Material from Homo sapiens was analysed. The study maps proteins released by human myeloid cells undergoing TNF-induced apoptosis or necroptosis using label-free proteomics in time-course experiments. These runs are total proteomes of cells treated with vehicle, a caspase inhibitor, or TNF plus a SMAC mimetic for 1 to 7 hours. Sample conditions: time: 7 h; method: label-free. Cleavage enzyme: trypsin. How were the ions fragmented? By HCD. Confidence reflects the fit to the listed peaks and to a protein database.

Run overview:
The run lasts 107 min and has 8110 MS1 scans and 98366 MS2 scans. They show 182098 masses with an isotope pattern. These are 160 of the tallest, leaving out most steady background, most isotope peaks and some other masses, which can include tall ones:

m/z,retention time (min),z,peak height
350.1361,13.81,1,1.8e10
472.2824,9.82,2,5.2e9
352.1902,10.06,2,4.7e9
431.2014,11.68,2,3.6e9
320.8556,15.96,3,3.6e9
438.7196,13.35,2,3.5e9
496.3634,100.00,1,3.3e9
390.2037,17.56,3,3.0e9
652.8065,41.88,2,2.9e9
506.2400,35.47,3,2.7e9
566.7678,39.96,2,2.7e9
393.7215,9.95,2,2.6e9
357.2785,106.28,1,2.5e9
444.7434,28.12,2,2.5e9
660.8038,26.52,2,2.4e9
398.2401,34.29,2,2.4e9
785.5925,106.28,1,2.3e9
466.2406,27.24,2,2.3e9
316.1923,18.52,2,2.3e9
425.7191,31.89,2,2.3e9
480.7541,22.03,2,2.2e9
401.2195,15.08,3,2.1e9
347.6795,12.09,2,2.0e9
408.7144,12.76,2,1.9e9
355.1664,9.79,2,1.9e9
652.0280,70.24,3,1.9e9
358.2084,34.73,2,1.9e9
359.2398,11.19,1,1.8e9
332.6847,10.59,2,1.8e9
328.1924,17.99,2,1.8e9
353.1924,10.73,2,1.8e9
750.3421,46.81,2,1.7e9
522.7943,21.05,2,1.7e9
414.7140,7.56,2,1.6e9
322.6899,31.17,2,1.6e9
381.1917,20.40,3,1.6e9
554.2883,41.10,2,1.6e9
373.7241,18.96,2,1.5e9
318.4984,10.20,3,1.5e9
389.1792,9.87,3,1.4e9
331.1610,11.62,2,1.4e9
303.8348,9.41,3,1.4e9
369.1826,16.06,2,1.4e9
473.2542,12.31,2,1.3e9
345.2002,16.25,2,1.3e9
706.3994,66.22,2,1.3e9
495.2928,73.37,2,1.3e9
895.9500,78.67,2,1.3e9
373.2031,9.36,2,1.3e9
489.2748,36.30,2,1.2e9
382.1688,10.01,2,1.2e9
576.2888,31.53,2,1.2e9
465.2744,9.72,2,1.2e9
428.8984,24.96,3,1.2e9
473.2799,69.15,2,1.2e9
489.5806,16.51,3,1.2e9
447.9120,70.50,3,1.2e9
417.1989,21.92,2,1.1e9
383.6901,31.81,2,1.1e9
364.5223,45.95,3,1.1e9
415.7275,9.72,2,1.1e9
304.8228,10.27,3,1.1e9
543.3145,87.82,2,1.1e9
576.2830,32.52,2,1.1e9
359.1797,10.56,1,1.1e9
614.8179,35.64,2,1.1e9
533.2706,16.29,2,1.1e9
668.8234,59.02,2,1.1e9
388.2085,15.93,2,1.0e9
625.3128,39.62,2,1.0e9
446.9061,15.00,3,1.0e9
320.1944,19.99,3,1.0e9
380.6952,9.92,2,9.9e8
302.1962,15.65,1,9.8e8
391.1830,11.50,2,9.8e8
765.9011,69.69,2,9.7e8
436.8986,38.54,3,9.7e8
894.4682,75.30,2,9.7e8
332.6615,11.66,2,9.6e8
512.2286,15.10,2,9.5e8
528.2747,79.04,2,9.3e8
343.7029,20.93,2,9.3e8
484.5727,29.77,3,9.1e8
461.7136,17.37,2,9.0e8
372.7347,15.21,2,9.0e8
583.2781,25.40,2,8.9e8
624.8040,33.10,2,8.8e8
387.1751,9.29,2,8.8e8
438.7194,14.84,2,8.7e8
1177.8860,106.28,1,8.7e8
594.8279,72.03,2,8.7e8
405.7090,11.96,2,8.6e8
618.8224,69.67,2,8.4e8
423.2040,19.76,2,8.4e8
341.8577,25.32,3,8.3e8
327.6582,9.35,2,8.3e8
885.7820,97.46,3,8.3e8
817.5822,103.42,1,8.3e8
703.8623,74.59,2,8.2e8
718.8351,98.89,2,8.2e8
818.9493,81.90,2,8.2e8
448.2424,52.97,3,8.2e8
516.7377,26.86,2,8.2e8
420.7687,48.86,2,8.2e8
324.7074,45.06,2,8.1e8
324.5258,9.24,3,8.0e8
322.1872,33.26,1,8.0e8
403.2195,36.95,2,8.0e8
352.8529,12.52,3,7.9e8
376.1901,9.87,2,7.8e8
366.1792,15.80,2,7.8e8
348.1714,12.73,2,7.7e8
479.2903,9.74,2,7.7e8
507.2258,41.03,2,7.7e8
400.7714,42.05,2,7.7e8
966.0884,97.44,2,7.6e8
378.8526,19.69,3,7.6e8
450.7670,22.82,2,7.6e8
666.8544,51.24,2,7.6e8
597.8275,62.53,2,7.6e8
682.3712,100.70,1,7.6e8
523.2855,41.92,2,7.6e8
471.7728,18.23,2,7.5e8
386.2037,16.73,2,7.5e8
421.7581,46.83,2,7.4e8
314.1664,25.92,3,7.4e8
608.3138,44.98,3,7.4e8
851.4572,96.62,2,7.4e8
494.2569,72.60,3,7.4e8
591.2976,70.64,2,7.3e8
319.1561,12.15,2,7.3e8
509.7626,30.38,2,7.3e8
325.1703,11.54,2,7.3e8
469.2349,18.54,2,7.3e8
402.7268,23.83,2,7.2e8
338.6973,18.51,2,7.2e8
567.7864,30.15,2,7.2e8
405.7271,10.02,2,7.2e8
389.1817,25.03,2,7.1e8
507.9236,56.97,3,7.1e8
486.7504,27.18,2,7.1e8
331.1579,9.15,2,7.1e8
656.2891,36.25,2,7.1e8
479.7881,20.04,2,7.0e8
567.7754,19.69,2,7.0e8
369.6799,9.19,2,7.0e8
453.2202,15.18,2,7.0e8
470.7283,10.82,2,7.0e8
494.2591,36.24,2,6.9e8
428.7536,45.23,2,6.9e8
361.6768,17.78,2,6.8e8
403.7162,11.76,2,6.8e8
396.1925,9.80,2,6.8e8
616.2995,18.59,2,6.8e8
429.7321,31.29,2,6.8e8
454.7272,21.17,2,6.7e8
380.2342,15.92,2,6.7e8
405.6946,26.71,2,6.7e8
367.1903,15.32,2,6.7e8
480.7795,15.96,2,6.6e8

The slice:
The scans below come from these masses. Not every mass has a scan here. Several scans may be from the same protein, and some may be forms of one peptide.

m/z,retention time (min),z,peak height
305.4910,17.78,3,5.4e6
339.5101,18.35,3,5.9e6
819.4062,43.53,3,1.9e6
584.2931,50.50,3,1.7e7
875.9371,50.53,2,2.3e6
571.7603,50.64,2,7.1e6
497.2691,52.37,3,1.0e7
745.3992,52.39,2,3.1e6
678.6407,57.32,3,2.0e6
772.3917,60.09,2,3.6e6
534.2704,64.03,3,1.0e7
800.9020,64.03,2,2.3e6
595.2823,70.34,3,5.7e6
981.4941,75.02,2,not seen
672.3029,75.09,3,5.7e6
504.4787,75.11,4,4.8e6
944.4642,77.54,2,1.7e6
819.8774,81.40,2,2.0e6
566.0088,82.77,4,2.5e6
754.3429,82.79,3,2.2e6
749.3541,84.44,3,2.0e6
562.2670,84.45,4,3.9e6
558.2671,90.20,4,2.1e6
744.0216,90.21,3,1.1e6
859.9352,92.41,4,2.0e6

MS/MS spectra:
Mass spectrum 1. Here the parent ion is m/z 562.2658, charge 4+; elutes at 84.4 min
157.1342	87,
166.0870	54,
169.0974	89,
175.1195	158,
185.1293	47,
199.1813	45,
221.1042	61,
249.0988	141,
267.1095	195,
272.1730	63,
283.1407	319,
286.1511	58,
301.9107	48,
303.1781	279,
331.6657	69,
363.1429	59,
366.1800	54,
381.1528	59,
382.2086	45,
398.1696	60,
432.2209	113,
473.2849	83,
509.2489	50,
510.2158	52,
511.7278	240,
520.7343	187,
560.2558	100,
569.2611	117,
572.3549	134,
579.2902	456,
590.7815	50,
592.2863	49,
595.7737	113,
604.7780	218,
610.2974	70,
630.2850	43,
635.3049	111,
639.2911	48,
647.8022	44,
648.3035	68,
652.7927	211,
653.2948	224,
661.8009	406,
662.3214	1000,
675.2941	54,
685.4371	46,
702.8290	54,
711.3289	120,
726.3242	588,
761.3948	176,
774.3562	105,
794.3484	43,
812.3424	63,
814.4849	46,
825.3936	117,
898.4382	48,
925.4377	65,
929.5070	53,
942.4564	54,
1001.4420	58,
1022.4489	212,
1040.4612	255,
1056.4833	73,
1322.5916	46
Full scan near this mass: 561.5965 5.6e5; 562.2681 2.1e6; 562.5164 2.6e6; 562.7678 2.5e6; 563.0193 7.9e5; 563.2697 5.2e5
Possible sequences:
#1 EHNFFHLDPANVVM[Oxidation]FEQR	99%
Peaks accounted for: 169.0974 internal PA, 175.1195 y1+, 249.0988 b2-H2O+, 267.1095 b2+, 283.1407 internal PAN, 286.1511 y2-NH3+, 303.1781 y2+, 363.1429 b3-H2O+, 366.1800 internal HLD, 381.1528 b3+, 382.2086 internal PANV, 398.1696 b6-NH3++, 432.2209 y3+, 510.2158 b4-H2O+, 511.7278 b8-H2O++, 520.7343 b8++, 560.2558 b9-H2O++, 569.2611 b9++, 579.2902 y4+, 595.7737 b10-H2O++, 604.7780 b10++, 652.7927 b11-H2O++, 653.2948 b11-H2O++ M+1, 661.8009 b11++, 675.2941 b5+, 702.8290 b12-NH3++, 711.3289 b12++, 726.3242 y5+, 761.3948 y6-CH4SO+, 812.3424 b6+, 825.3936 y6+, 925.4377 b7+, 1022.4489 b8-H2O+, 1040.4612 b8+, 1322.5916 b11+

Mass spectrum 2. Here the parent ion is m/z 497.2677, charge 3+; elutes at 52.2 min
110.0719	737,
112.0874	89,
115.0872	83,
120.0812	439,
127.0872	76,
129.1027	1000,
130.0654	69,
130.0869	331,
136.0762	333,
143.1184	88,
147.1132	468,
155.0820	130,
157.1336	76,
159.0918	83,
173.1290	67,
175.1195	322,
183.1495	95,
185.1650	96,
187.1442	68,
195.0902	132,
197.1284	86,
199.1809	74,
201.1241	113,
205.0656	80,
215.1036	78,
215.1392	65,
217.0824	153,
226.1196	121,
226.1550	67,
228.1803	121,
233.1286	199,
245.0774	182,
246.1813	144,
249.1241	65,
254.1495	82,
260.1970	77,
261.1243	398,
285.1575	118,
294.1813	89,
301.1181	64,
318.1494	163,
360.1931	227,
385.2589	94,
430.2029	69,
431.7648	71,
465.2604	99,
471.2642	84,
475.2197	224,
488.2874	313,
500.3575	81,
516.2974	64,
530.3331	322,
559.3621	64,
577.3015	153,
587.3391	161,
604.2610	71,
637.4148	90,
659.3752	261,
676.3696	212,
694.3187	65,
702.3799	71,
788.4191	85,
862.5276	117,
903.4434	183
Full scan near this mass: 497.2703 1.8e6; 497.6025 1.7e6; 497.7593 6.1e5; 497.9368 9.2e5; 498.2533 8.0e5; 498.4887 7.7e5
Possible sequences:
#1 KVPYVDEEGNLVK	99%
Peaks accounted for: 129.1027 y1-H2O+, 130.0869 y1-NH3+, 136.0762 Imm-Y, 147.1132 y1+, 246.1813 y2+, 285.1575 internal GNL, 294.1813 b5++, 360.1931 internal VPY, 471.2642 b4-NH3+, 475.2197 internal PYVD, 488.2874 b4+, 530.3331 y5+, 604.2610 internal PYVDE, 659.3752 y6+, 702.3799 b6+, 788.4191 y7+, 903.4434 y8+

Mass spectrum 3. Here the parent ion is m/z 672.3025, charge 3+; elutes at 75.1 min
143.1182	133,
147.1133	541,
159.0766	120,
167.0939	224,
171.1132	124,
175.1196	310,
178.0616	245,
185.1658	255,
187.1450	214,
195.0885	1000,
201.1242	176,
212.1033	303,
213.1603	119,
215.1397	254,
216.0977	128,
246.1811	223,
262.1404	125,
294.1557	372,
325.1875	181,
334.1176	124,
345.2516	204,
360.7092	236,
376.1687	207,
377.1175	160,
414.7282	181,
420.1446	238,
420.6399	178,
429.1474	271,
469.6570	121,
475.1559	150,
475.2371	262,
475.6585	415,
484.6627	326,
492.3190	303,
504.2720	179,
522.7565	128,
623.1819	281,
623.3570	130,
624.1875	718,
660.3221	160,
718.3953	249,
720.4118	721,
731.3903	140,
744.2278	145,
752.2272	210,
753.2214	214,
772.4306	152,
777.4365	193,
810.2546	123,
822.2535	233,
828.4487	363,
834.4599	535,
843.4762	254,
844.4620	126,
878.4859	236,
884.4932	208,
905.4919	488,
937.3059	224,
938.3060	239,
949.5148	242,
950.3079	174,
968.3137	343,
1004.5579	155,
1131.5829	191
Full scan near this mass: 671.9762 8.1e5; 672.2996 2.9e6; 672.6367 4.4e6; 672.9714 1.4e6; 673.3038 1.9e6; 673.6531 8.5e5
Possible sequences:
#1 GHVFEESQVAGTPMFVVK and an iron(III) ion in place of three protons (+52.911 Da), position not fixed by the fragments	90%
Peaks accounted for: 147.1133 y1+, 167.0939 a2+, 195.0885 b2+, 246.1811 y2+, 294.1557 b3+, 345.2516 y3+, 360.7092 y6++, 376.1687 internal PMF, 475.1559 b8-H2O++, 475.2371 internal PMFV, 492.3190 y4+, 623.1819 b5+, 623.3570 y5+, 720.4118 y6+, 752.2272 b6+, 878.4859 y8+, 949.5148 y9+

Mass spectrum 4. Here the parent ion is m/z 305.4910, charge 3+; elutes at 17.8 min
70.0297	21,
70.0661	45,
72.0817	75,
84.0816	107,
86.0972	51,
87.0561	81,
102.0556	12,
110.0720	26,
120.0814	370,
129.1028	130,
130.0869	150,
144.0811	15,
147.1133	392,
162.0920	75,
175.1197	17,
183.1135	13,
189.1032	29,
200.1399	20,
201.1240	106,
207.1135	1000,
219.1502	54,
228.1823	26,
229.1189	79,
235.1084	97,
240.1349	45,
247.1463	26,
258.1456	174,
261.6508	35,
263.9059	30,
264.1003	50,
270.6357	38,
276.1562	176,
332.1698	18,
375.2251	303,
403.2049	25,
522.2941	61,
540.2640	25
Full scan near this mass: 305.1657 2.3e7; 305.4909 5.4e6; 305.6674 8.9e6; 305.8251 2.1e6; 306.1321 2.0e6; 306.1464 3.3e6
Possible sequences:
#1 FNIHNNR	60%
Peaks accounted for: 86.0972 Imm-L/I, 87.0561 Imm-N, 110.0720 Imm-H, 120.0814 Imm-F, 175.1197 y1+, 270.6357 y4++, 403.2049 y3+, 540.2640 y4+

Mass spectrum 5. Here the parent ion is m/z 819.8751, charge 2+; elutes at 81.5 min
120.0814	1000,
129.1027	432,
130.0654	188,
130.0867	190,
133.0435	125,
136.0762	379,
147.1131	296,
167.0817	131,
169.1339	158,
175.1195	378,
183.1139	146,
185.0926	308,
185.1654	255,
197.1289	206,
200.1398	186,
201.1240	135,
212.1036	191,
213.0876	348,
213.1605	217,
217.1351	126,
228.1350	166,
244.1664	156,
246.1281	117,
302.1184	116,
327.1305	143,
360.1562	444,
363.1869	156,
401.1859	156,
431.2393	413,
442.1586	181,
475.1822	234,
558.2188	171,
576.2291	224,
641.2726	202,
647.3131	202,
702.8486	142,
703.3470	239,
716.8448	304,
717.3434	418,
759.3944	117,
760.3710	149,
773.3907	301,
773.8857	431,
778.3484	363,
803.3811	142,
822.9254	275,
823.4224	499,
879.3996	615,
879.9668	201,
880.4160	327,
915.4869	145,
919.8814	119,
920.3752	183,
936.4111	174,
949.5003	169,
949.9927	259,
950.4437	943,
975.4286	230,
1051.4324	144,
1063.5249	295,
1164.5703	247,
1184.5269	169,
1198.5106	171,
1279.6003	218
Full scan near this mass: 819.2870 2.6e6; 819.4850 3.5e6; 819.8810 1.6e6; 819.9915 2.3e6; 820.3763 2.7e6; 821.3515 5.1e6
Possible sequences:
#1 DPFDTLATMTDQQR	99%
Peaks accounted for: 120.0814 Imm-F, 175.1195 y1+, 185.0926 a2+, 213.0876 b2+, 360.1562 b3+, 431.2393 y3+, 475.1822 b4+, 558.2188 b5-H2O+, 576.2291 b5+, 647.3131 y5+, 778.3484 y6+, 879.3996 y7+, 950.4437 y8+, 1063.5249 y9+, 1164.5703 y10+, 1279.6003 y11+

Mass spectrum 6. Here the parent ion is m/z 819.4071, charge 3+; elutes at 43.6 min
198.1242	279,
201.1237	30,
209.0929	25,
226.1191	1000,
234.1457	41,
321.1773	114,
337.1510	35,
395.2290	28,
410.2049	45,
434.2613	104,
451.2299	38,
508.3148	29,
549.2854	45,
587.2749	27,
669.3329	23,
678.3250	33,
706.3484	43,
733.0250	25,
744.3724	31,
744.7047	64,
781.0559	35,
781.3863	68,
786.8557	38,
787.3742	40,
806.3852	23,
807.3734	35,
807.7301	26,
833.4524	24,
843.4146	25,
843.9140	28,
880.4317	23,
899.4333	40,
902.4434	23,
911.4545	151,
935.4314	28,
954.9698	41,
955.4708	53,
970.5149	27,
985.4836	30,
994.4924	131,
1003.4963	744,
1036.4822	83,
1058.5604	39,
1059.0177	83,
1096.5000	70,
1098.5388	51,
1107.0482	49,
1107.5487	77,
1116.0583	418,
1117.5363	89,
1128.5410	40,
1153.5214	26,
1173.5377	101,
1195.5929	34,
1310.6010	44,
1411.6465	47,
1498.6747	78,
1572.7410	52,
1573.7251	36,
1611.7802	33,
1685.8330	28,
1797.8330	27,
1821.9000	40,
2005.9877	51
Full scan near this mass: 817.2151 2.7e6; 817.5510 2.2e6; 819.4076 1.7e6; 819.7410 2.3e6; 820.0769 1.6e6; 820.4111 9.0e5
Possible sequences:
#1 PQPQPSPLLSTHHTQEEDISSK	99%
Peaks accounted for: 198.1242 a2+, 201.1237 internal LS, 209.0929 b2-NH3+, 226.1191 b2+, 234.1457 y2+, 321.1773 y3+, 395.2290 internal PSPL, 410.2049 internal PQPS, 434.2613 y4+, 451.2299 b4+, 508.3148 internal PSPLL, 549.2854 y5+, 587.2749 y10++, 678.3250 y6+, 744.3724 y20+++, 744.7047 y20+++ M+1, 806.3852 y14++, 807.3734 y7+, 902.4434 y16-H2O++, 911.4545 y16++, 935.4314 y8+, 954.9698 y17++, 955.4708 y17++ M+1, 994.4924 y18-H2O++, 1003.4963 y18++, 1036.4822 y9+, 1059.0177 y19-NH3++, 1107.0482 y20-H2O++, 1107.5487 y20-NH3++, 1116.0583 y20++, 1173.5377 y10+, 1310.6010 y11+, 1411.6465 y12+, 1498.6747 y13+, 1821.9000 y16+, 2005.9877 y18+

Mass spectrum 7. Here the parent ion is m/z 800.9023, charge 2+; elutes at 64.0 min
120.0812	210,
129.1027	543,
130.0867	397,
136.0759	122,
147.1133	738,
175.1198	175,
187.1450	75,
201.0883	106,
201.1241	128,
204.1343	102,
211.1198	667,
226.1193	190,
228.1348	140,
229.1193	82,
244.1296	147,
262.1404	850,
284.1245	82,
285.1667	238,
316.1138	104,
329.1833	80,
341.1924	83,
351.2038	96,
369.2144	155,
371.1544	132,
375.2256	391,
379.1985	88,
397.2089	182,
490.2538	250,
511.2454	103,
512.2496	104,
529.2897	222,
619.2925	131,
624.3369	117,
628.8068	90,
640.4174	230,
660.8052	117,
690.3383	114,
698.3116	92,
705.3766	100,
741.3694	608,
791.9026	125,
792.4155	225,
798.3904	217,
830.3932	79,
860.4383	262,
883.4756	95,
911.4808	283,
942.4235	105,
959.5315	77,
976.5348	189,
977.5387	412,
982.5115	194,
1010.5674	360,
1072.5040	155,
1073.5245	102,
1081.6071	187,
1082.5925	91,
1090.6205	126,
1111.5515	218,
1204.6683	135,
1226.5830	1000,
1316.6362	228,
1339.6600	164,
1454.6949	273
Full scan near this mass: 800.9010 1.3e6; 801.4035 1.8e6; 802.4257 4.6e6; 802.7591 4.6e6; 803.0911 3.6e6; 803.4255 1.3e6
Possible sequences:
#1 [Carbamidomethyl]-ARPFPDGLAEDIDK	65%
Peaks accounted for: 120.0812 Imm-F, 129.1027 y1-H2O+, 130.0867 y1-NH3+, 147.1133 y1+, 201.0883 internal AE, 201.1241 internal DI-CO, 229.1193 internal DI, 244.1296 y2-H2O+, 262.1404 y2+, 285.1667 b2+, 316.1138 internal AED, 375.2256 y3+, 490.2538 y4+, 529.2897 b4+, 619.2925 y5+, 690.3383 y6+, 741.3694 b6+, 791.9026 prec-H2O++, 798.3904 b7+, 860.4383 y8+, 883.4756 a8+, 911.4808 b8+, 982.5115 b9+, 1072.5040 y10+, 1111.5515 b10+, 1226.5830 b11+, 1316.6362 y12+, 1339.6600 b12+, 1454.6949 b13+

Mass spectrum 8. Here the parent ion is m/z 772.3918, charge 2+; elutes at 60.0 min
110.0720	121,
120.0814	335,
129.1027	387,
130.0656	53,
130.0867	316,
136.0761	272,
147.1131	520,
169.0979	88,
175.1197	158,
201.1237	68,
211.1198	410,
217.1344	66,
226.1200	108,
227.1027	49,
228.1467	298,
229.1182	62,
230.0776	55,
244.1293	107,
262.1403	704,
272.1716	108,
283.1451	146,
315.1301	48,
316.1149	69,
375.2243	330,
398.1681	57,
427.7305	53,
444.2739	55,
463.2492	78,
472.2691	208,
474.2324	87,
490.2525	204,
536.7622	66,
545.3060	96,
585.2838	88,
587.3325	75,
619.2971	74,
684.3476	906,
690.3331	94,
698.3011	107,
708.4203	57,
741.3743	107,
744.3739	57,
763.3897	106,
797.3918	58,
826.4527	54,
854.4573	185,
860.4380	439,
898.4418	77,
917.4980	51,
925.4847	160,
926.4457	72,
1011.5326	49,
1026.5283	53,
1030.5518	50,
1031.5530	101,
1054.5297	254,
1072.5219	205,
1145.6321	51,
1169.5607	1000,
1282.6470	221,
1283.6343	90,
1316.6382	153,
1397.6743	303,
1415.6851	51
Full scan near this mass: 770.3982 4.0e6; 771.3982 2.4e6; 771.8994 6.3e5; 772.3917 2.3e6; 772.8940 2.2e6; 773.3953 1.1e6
Possible sequences:
#1 ARPFPDGLAEDIDK	99%
Peaks accounted for: 120.0814 Imm-F, 129.1027 y1-H2O+, 130.0867 y1-NH3+, 147.1131 y1+, 201.1237 internal DI-CO, 211.1198 b2-NH3+, 228.1467 b2+, 229.1182 internal DI, 244.1293 y2-H2O+, 262.1403 y2+, 316.1149 internal AED, 375.2243 y3+, 427.7305 b8++, 444.2739 a4+, 463.2492 b9++, 472.2691 b4+, 490.2525 y4+, 536.7622 y10++, 585.2838 b11++, 619.2971 y5+, 684.3476 b6+, 690.3331 y6+, 741.3743 b7+, 763.3897 prec-H2O++, 854.4573 b8+, 860.4380 y8+, 925.4847 b9+, 1054.5297 b10+, 1072.5219 y10+, 1169.5607 b11+, 1282.6470 b12+, 1316.6382 y12+, 1397.6743 b13+

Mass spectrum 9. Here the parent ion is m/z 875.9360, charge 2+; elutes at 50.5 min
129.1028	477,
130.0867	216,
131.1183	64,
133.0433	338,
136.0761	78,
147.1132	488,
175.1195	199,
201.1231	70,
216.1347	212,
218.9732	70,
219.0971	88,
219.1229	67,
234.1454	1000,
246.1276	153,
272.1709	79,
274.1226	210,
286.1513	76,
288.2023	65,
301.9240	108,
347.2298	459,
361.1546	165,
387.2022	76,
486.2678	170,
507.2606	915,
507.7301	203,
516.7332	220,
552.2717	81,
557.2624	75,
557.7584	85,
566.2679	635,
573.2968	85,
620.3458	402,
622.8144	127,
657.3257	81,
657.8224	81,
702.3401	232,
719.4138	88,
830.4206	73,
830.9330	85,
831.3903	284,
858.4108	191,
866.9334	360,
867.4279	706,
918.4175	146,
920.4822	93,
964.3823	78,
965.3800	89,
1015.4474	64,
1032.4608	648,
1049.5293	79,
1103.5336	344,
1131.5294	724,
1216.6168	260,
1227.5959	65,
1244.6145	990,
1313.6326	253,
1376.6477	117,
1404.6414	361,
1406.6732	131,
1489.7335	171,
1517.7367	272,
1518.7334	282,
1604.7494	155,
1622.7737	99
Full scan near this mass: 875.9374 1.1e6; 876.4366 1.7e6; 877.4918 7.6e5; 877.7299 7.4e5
Possible sequences:
#1 RETVSEESNVLC[Carbamidomethyl]LSK	99%
Peaks accounted for: 129.1028 y1-H2O+, 130.0867 y1-NH3+, 133.0433 Imm-C(cam), 147.1132 y1+, 201.1231 internal TV, 216.1347 y2-H2O+, 234.1454 y2+, 246.1276 internal LC[Carbamidomethyl]-CO, 274.1226 internal LC[Carbamidomethyl], 286.1513 b2+, 347.2298 y3+, 361.1546 internal C[Carbamidomethyl]LS, 387.2022 b3+, 486.2678 b4+, 507.2606 y4+, 507.7301 b9-H2O++, 516.7332 b9++, 557.2624 b10-H2O++, 557.7584 b10-NH3++, 566.2679 b10++, 573.2968 b5+, 620.3458 y5+, 622.8144 b11++, 702.3401 b6+, 719.4138 y6+, 831.3903 b7+, 866.9334 prec-H2O++, 867.4279 prec-NH3++, 918.4175 b8+, 920.4822 y8+, 1032.4608 b9+, 1049.5293 y9+, 1103.5336 a10+, 1131.5294 b10+, 1216.6168 a11+, 1227.5959 b11-NH3+, 1244.6145 b11+, 1376.6477 a12+, 1404.6414 b12+, 1489.7335 a13+, 1517.7367 b13+, 1518.7334 b13+ M+1, 1604.7494 b14+

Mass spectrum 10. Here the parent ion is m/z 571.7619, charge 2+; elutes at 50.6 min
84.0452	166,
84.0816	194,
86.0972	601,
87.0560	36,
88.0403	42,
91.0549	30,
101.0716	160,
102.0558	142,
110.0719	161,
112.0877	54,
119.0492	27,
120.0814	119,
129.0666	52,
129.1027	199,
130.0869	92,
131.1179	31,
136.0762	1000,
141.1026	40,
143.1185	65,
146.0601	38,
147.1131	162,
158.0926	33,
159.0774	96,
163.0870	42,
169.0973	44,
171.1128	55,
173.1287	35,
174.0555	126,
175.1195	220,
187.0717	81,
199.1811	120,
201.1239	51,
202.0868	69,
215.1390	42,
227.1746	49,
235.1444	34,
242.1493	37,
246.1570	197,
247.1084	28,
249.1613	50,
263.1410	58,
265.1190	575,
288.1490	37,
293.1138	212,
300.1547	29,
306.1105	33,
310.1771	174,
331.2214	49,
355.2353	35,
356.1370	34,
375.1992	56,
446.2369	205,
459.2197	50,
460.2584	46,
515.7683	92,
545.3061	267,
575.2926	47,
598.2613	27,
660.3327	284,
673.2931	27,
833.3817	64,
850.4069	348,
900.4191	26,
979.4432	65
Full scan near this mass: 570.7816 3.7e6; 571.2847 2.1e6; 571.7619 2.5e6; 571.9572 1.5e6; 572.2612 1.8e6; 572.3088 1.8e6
Possible sequences:
#1 YEW[Trp->Kynurenin]DVAEAR	90%
Peaks accounted for: 84.0452 Imm-E-H2O, 88.0403 Imm-D, 102.0558 Imm-E, 112.0877 Imm-R-NH3, 136.0762 Imm-Y, 143.1185 internal VA-CO, 158.0926 y1-NH3+, 171.1128 internal VA, 175.1195 y1+, 246.1570 y2+, 265.1190 a2+, 293.1138 b2+, 300.1547 internal VAE, 306.1105 internal W[Trp->Kynurenin]D, 375.1992 y3+, 446.2369 y4+, 545.3061 y5+, 660.3327 y6+, 833.3817 y7-NH3+, 850.4069 y7+, 979.4432 y8+

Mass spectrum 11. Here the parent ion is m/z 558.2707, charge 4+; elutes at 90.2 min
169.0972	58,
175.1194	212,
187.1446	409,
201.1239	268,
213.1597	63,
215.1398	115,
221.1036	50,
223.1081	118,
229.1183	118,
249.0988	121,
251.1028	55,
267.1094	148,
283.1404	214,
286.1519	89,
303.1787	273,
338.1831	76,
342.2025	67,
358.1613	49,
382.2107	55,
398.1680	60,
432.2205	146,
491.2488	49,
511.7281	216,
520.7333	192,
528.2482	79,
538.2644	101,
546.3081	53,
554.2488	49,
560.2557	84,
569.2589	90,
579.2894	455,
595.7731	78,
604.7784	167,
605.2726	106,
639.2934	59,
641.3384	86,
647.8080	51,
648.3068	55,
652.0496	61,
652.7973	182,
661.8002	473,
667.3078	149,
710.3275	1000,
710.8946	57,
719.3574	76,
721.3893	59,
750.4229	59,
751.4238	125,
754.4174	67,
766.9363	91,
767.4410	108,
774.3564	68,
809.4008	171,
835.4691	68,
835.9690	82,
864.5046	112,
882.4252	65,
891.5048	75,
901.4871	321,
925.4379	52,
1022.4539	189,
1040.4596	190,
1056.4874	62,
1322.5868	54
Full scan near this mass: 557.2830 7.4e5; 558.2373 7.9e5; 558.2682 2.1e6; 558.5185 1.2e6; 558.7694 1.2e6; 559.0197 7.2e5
Compared with scan 1, the neutral mass is about 15.98 Da lighter. Recurring here: that scan's b9++, b10++, b11+, b11++, y1+, y2+, y3+ and y4+. Moved by the same mass: that scan's y5+ to 710.3275, y6+ to 809.4008.
Possible sequences:
#1 EHNFFHLDPANVVMFEQR	99%
Peaks accounted for: 169.0972 internal PA, 175.1194 y1+, 201.1239 internal LD-CO, 229.1183 internal LD, 249.0988 b2-H2O+, 267.1094 b2+, 283.1404 internal PAN, 286.1519 y2-NH3+, 303.1787 y2+, 382.2107 internal PANV, 398.1680 b6-NH3++, 432.2205 y3+, 511.7281 b8-H2O++, 520.7333 b8++, 560.2557 b9-H2O++, 569.2589 b9++, 579.2894 y4+, 595.7731 b10-H2O++, 604.7784 b10++, 652.7973 b11-H2O++, 661.8002 b11++, 710.3275 y5+, 809.4008 y6+, 925.4379 b7+, 1022.4539 b8-H2O+, 1040.4596 b8+, 1322.5868 b11+

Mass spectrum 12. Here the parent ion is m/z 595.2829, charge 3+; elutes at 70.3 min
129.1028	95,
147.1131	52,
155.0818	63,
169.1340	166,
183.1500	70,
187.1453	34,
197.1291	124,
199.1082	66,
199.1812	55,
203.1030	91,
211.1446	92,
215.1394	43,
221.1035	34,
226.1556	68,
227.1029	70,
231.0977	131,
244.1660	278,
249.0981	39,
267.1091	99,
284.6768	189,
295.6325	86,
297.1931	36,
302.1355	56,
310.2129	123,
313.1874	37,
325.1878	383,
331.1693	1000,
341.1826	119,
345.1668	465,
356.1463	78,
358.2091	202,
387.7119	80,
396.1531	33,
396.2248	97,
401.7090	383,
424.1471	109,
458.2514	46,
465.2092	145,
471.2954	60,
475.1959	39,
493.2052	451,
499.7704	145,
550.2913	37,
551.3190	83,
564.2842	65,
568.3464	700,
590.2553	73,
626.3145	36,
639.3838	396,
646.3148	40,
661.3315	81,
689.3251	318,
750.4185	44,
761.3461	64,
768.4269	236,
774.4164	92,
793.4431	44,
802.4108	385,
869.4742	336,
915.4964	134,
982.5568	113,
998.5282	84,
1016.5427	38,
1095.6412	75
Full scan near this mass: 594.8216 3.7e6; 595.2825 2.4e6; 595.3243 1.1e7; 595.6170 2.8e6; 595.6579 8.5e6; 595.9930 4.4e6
Possible sequences: no confident match

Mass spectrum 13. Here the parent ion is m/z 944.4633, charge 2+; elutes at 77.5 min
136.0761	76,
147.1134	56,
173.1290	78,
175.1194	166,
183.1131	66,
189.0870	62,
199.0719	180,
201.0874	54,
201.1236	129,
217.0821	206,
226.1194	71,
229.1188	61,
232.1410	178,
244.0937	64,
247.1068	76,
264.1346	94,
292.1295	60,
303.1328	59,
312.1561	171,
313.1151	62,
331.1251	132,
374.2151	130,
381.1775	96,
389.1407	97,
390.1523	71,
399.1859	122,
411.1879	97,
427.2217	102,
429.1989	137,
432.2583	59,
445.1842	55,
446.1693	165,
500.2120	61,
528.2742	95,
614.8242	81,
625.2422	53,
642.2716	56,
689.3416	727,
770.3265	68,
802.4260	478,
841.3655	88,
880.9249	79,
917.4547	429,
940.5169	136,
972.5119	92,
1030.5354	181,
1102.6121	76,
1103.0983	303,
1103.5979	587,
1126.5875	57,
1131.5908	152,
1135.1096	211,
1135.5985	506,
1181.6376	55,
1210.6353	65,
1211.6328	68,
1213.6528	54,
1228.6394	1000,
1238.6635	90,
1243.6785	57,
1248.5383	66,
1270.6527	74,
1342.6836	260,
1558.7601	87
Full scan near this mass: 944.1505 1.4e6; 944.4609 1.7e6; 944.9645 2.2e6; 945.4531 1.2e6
Possible sequences:
#1 ESISENPTLDLPC[Carbamidomethyl]SIGR	99%
Peaks accounted for: 173.1290 internal SI-CO, 175.1194 y1+, 183.1131 internal SI-H2O, 189.0870 a2+, 199.0719 b2-H2O+, 201.1236 internal SI, 217.0821 b2+, 229.1188 internal LD, 232.1410 y2+, 244.0937 internal EN, 312.1561 b3-H2O+, 313.1151 internal SEN-H2O, 331.1251 internal SEN, 399.1859 b4-H2O+, 427.2217 internal PTLD, 432.2583 y4+, 614.8242 y11++, 642.2716 b6-H2O+, 689.3416 y6+, 802.4260 y7+, 841.3655 b8-NH3+, 917.4547 y8+, 1030.5354 y9+, 1131.5908 y10+, 1210.6353 y11-H2O+, 1211.6328 y11-H2O+ M+1, 1228.6394 y11+, 1342.6836 y12+, 1558.7601 y14+

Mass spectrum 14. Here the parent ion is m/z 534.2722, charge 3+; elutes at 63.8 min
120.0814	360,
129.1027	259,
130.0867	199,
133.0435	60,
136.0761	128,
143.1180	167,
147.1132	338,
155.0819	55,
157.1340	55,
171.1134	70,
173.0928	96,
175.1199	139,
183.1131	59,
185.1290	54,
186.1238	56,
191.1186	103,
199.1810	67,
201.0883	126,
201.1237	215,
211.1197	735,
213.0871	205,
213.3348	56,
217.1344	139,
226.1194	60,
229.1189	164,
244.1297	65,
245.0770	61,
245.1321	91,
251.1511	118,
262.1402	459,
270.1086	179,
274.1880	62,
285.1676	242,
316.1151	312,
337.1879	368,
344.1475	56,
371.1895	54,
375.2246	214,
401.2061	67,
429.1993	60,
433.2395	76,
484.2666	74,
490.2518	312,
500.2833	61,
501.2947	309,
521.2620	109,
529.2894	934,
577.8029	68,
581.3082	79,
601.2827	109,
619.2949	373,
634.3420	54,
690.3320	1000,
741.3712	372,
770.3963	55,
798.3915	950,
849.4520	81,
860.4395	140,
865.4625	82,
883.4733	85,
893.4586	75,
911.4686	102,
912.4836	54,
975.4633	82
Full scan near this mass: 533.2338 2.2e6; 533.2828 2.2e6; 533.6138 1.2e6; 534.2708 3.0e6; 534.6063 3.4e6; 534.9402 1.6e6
Relative to scan 8, this peptide measures about 57.03 Da heavier. Recurring here: that scan's y1+, y2+, y3+, y4+, y5+, y6+ and y8+. Moved by the same mass: that scan's b2+ to 285.1676, b4+ to 529.2894, b6+ to 741.3712, b7+ to 798.3915, b8+ to 911.4686.
Possible sequences:
#1 [Carbamidomethyl]-ARPFPDGLAEDIDK	70%
Peaks accounted for: 120.0814 Imm-F, 129.1027 y1-H2O+, 130.0867 y1-NH3+, 143.1180 internal GL-CO, 147.1132 y1+, 157.1340 internal LA-CO, 171.1134 internal GL, 173.0928 internal AE-CO, 185.1290 internal LA, 201.0883 internal AE, 201.1237 internal DI-CO, 213.0871 internal PD, 229.1189 internal DI, 244.1297 y2-H2O+, 245.0770 internal ED, 262.1402 y2+, 270.1086 internal PDG, 285.1676 b2+, 316.1151 internal AED, 344.1475 internal DID, 371.1895 b6++, 375.2246 y3+, 429.1993 internal LAED, 490.2518 y4+, 501.2947 a4+, 529.2894 b4+, 601.2827 y5-H2O+, 619.2949 y5+, 690.3320 y6+, 741.3712 b6+, 770.3963 a7+, 798.3915 b7+, 860.4395 y8+, 893.4586 b8-H2O+, 911.4686 b8+, 975.4633 y9+

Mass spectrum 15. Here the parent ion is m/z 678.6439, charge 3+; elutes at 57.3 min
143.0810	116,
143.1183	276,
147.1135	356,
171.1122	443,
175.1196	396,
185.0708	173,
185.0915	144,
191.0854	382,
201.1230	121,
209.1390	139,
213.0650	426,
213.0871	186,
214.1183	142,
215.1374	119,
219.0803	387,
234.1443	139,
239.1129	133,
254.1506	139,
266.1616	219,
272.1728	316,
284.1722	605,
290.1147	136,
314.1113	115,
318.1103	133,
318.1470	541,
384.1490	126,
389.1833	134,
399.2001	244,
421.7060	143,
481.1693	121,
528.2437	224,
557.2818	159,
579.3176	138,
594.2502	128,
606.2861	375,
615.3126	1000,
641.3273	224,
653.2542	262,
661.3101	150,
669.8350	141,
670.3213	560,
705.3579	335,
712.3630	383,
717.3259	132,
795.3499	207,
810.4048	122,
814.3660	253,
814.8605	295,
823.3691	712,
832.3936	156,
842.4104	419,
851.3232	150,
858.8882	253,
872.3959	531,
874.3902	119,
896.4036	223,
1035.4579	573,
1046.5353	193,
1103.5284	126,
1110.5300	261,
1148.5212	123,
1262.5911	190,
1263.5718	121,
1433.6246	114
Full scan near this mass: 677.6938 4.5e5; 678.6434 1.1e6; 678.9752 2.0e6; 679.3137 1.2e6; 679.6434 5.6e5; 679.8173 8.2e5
Possible sequences:
#1 VAM[Oxidation]APDGNGGLYC[Carbamidomethyl]ALEDHK	90%
Peaks accounted for: 143.1183 a2+, 147.1135 y1+, 171.1122 b2+, 185.0915 internal PD-CO, 191.0854 internal AM[Oxidation]-CO, 213.0871 internal PD, 219.0803 internal AM[Oxidation], 254.1506 b3-CH4SO+, 266.1616 y2-H2O+, 284.1722 y2+, 290.1147 internal AM[Oxidation]A, 318.1470 b3+, 384.1490 internal PDGN, 389.1833 b4+, 399.2001 y3+, 528.2437 y4+, 641.3273 y5+, 712.3630 y6+, 717.3259 y13++, 814.3660 y15-H2O++, 814.8605 y15-NH3++, 823.3691 y15++, 858.8882 y16++, 872.3959 y7+, 1035.4579 y8+, 1262.5911 y11+, 1433.6246 y13+

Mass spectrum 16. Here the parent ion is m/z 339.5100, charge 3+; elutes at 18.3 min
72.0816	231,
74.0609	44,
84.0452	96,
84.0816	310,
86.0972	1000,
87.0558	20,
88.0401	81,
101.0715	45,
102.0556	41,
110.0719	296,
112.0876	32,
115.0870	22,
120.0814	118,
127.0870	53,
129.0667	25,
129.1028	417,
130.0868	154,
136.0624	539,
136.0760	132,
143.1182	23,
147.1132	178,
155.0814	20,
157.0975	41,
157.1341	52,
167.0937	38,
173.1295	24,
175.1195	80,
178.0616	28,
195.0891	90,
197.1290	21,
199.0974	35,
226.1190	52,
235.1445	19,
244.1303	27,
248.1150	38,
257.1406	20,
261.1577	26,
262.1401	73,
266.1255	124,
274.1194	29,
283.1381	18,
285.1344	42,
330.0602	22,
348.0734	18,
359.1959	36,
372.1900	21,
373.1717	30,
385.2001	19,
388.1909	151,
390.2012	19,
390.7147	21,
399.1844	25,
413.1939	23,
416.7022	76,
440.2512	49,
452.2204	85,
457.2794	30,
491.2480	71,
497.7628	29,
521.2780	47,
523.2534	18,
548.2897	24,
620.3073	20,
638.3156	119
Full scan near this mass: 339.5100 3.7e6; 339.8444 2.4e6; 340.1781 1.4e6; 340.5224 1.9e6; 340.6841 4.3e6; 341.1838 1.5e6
Possible sequences:
#1 LAGHFTQDK	99%
Peaks accounted for: 74.0609 y1++, 84.0452 Imm-Q-NH3, 84.0816 Imm-K-NH3, 86.0972 Imm-L/I, 88.0401 Imm-D, 101.0715 Imm-Q, 110.0719 Imm-H, 120.0814 Imm-F, 129.0667 internal AG, 129.1028 y1-H2O+, 130.0868 y1-NH3+, 147.1132 y1+, 157.1341 a2+, 167.0937 internal GH-CO, 195.0891 internal GH, 244.1303 y2-H2O+, 257.1406 internal HF-CO, 262.1401 y2+, 266.1255 internal AGH, 285.1344 internal HF, 372.1900 y3-H2O+, 373.1717 y3-NH3+, 388.1909 y6++, 390.2012 y3+, 413.1939 internal AGHF, 416.7022 y7++, 452.2204 y8++, 491.2480 y4+, 620.3073 y5-H2O+, 638.3156 y5+

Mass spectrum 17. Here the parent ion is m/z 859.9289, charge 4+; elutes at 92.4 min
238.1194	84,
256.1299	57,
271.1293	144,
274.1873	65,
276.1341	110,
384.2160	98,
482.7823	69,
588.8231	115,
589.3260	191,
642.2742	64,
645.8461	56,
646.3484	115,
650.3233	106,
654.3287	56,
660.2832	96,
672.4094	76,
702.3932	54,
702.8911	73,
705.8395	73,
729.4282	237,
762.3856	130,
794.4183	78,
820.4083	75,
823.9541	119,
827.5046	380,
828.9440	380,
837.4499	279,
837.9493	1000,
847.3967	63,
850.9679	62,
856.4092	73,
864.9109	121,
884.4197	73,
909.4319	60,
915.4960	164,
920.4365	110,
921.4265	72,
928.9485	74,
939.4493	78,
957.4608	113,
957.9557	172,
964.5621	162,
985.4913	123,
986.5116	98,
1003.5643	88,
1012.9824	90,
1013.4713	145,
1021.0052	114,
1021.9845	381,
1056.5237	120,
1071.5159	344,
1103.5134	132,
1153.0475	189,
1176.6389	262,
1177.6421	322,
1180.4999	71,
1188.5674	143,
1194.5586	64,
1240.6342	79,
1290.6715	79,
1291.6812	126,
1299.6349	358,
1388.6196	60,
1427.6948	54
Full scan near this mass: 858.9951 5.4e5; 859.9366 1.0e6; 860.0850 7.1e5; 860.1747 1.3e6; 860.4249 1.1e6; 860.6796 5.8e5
Possible sequences:
#1 QDTVSEPVTPASLAALQSDVQPVGHDYVEEVR	90%
Peaks accounted for: 238.1194 internal PAS-H2O, 256.1299 internal PAS, 274.1873 y2+, 642.2742 b6-H2O+, 650.3233 y11++, 660.2832 b6+, 705.8395 y12-NH3++, 794.4183 y6+, 856.4092 b8+, 864.9109 y15++, 909.4319 y7+, 920.4365 y16-NH3++, 928.9485 y16++, 939.4493 b9-H2O+, 957.4608 b9+, 985.4913 y17++, 1021.0052 y18++, 1056.5237 y19++, 1103.5134 y9+, 1194.5586 b12-H2O+, 1240.6342 y23++, 1299.6349 y11+, 1427.6948 y12+

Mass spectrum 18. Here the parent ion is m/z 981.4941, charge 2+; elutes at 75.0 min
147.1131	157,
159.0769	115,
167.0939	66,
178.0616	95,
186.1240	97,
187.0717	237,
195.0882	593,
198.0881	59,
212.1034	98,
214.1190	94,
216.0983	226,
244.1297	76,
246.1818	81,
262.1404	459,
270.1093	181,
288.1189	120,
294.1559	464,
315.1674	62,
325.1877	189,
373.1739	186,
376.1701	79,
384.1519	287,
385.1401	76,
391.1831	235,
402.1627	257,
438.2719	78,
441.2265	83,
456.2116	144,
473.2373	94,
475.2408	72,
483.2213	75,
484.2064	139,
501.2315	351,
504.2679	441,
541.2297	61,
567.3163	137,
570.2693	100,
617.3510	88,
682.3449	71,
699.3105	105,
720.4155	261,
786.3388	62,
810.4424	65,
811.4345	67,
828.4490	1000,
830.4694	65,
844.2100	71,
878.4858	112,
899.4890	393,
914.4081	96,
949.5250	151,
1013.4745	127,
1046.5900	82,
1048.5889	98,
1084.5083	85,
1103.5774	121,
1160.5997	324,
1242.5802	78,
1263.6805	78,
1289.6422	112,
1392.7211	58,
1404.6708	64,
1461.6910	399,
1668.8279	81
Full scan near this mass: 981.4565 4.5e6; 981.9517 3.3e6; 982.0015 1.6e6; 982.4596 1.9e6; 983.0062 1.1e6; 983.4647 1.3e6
Compared with scan 3, this peptide measures about 52.91 Da lighter. The peaks in common include scan 3's b2+, b3+, y1+, y2+, y6+, y8+ and y9+. Shifted by that mass: scan 3's b5+ to 570.2693, b6+ to 699.3105.
Possible sequences:
#1 GHVFEESQVAGTPMFVVK	99%
Peaks accounted for: 147.1131 y1+, 167.0939 a2+, 195.0882 b2+, 246.1818 y2+, 294.1559 b3+, 315.1674 internal SQV, 376.1701 internal PMF, 441.2265 b4+, 475.2408 internal PMFV, 570.2693 b5+, 699.3105 b6+, 720.4155 y6+, 786.3388 b7+, 878.4858 y8+, 914.4081 b8+, 949.5250 y9+, 1013.4745 b9+, 1048.5889 y10+, 1084.5083 b10+, 1242.5802 b12+, 1263.6805 y12+, 1392.7211 y13+, 1668.8279 y15+

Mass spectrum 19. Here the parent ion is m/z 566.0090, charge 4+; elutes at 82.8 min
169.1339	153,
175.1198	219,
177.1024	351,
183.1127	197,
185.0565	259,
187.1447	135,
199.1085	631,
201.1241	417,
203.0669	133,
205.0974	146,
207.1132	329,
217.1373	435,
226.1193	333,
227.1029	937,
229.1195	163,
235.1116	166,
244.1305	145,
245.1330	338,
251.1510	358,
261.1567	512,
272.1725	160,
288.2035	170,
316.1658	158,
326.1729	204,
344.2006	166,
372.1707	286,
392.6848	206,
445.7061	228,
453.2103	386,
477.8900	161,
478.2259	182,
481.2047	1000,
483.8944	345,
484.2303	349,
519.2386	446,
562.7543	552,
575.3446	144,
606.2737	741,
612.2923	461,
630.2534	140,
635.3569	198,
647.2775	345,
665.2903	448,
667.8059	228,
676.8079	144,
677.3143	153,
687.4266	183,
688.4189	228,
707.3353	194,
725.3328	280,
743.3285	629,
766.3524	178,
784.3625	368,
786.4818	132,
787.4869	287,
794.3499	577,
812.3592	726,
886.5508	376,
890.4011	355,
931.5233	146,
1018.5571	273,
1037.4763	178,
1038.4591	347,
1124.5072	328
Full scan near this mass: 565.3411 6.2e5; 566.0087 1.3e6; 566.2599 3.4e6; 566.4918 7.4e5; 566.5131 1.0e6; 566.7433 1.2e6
Possible sequences:
#1 DDLHPSFPEVSFFHSEENK	99%
Peaks accounted for: 199.1085 internal PE-CO, 201.1241 internal DL-CO, 203.0669 a2+, 227.1029 internal PE, 229.1195 internal DL, 244.1305 y2-NH3+, 251.1510 internal LH, 261.1567 y2+, 326.1729 internal PEV, 372.1707 y6++, 445.7061 y7++, 453.2103 a4+, 481.2047 b4+, 483.8944 y12+++, 484.2303 y12+++ M+1, 519.2386 y4+, 562.7543 y9++, 606.2737 y5+, 612.2923 y10++, 647.2775 b6-H2O+, 665.2903 b6+, 667.8059 y11-H2O++, 676.8079 y11++, 677.3143 b12-H2O++, 725.3328 y12++, 743.3285 y6+, 784.3625 a7+, 794.3499 b7-H2O+, 812.3592 b7+, 890.4011 y7+, 1037.4763 y8+, 1038.4591 b9+, 1124.5072 y9+

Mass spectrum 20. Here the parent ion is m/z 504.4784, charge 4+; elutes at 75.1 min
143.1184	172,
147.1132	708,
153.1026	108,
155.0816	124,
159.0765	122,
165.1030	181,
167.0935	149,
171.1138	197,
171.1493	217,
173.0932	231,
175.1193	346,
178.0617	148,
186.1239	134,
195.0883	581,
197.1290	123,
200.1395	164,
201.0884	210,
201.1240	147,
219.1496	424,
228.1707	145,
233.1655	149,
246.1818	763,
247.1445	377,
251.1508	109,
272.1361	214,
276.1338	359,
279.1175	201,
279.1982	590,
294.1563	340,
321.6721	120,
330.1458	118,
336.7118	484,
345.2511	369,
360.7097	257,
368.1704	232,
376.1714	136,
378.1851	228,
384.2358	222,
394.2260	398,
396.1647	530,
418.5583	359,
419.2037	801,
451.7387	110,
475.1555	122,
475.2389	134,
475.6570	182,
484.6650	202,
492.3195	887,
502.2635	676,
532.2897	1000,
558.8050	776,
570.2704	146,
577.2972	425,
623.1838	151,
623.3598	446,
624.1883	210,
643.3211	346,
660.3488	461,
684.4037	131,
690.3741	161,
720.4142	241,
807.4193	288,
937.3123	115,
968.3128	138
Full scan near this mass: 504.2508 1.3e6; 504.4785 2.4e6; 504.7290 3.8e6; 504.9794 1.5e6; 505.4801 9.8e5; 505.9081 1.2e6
Same neutral mass as scan 3, in a different charge state and at about the same time. Recurring here: scan 3's b5+, y1+, y2+, y3+, y4+, y5+, y6+ and y6++.
Possible sequences:
#1 GHVFEESQVAGTPMFVVK with an iron(III) ion in place of three protons (+52.911 Da) (unlocalised)	90%
Peaks accounted for: 147.1132 y1+, 167.0935 a2+, 195.0883 b2+, 228.1707 y2-H2O+, 246.1818 y2+, 294.1563 b3+, 345.2511 y3+, 360.7097 y6++, 376.1714 internal PMF, 378.1851 internal MFV, 475.1555 b8-H2O++, 475.2389 internal PMFV, 492.3195 y4+, 623.1838 b5+, 623.3598 y5+, 720.4142 y6+

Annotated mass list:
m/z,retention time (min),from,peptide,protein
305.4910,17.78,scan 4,FNIHNNR (uncertain),"ZFR, if the peptide is right"
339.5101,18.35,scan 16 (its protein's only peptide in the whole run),LAGHFTQDK,PEX5 (rests on one peptide)
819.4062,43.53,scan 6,PQPQPSPLLSTHHTQEEDISSK,ERCC6L
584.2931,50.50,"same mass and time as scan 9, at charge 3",RETVSEESNVLC[Carbamidomethyl]LSK,EEF2
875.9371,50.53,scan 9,RETVSEESNVLC[Carbamidomethyl]LSK,EEF2
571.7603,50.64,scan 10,YEW[Trp->Kynurenin]DVAEAR,EEF2
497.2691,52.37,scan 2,KVPYVDEEGNLVK,UAP1L1
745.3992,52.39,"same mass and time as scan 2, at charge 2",KVPYVDEEGNLVK,UAP1L1
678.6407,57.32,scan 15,VAM[Oxidation]APDGNGGLYC[Carbamidomethyl]ALEDHK,UAP1L1
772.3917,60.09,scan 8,ARPFPDGLAEDIDK,EEF2
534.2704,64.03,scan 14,[Carbamidomethyl]-ARPFPDGLAEDIDK (uncertain),"EEF2, if the peptide is right"
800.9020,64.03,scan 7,[Carbamidomethyl]-ARPFPDGLAEDIDK (uncertain),"EEF2, if the peptide is right"
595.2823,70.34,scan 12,unassigned,-
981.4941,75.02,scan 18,GHVFEESQVAGTPMFVVK,EEF2
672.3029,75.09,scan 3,GHVFEESQVAGTPMFVVK with an iron(III) ion in place of three protons (+52.911 Da) (unlocalised),EEF2
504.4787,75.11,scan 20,GHVFEESQVAGTPMFVVK + an iron(III) ion in place of three protons (+52.911 Da) (site open),EEF2
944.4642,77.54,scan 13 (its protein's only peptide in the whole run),ESISENPTLDLPC[Carbamidomethyl]SIGR,MTF2 (rests on one peptide)
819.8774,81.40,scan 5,DPFDTLATMTDQQR,ZFR
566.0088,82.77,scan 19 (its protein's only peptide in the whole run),DDLHPSFPEVSFFHSEENK,INSR (rests on one peptide)
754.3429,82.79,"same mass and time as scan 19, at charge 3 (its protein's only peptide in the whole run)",DDLHPSFPEVSFFHSEENK,INSR (rests on one peptide)
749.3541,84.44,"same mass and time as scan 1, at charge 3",EHNFFHLDPANVVM[Oxidation]FEQR,UAP1L1
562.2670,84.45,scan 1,EHNFFHLDPANVVM[Oxidation]FEQR,UAP1L1
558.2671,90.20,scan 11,EHNFFHLDPANVVMFEQR,UAP1L1
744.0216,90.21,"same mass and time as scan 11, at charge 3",EHNFFHLDPANVVMFEQR,UAP1L1
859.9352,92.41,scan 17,QDTVSEPVTPASLAALQSDVQPVGHDYVEEVR,ZFR

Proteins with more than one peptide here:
- Scans 1, 2, 11 and 15: 3 peptides of UDP-N-acetylhexosamine pyrophosphorylase-like protein 1 (UAP1L1, Q3KQV9). These scans cover residues 183-200, 219-237 and 360-372 of its 507 residues.
- Scans 3, 8, 9, 10, 18 and 20: 4 peptides of Elongation factor 2 (EEF2, P13639). These scans cover residues 580-594, 606-619, 639-647 and 768-785 of its 858 residues. Scans 7 and 14 may belong here too.
- Scans 5 and 17: 2 peptides of Zinc finger RNA-binding protein (ZFR, Q96KR1). These scans cover residues 542-573 and 994-1007 of its 1074 residues. Scan 4 may belong here too.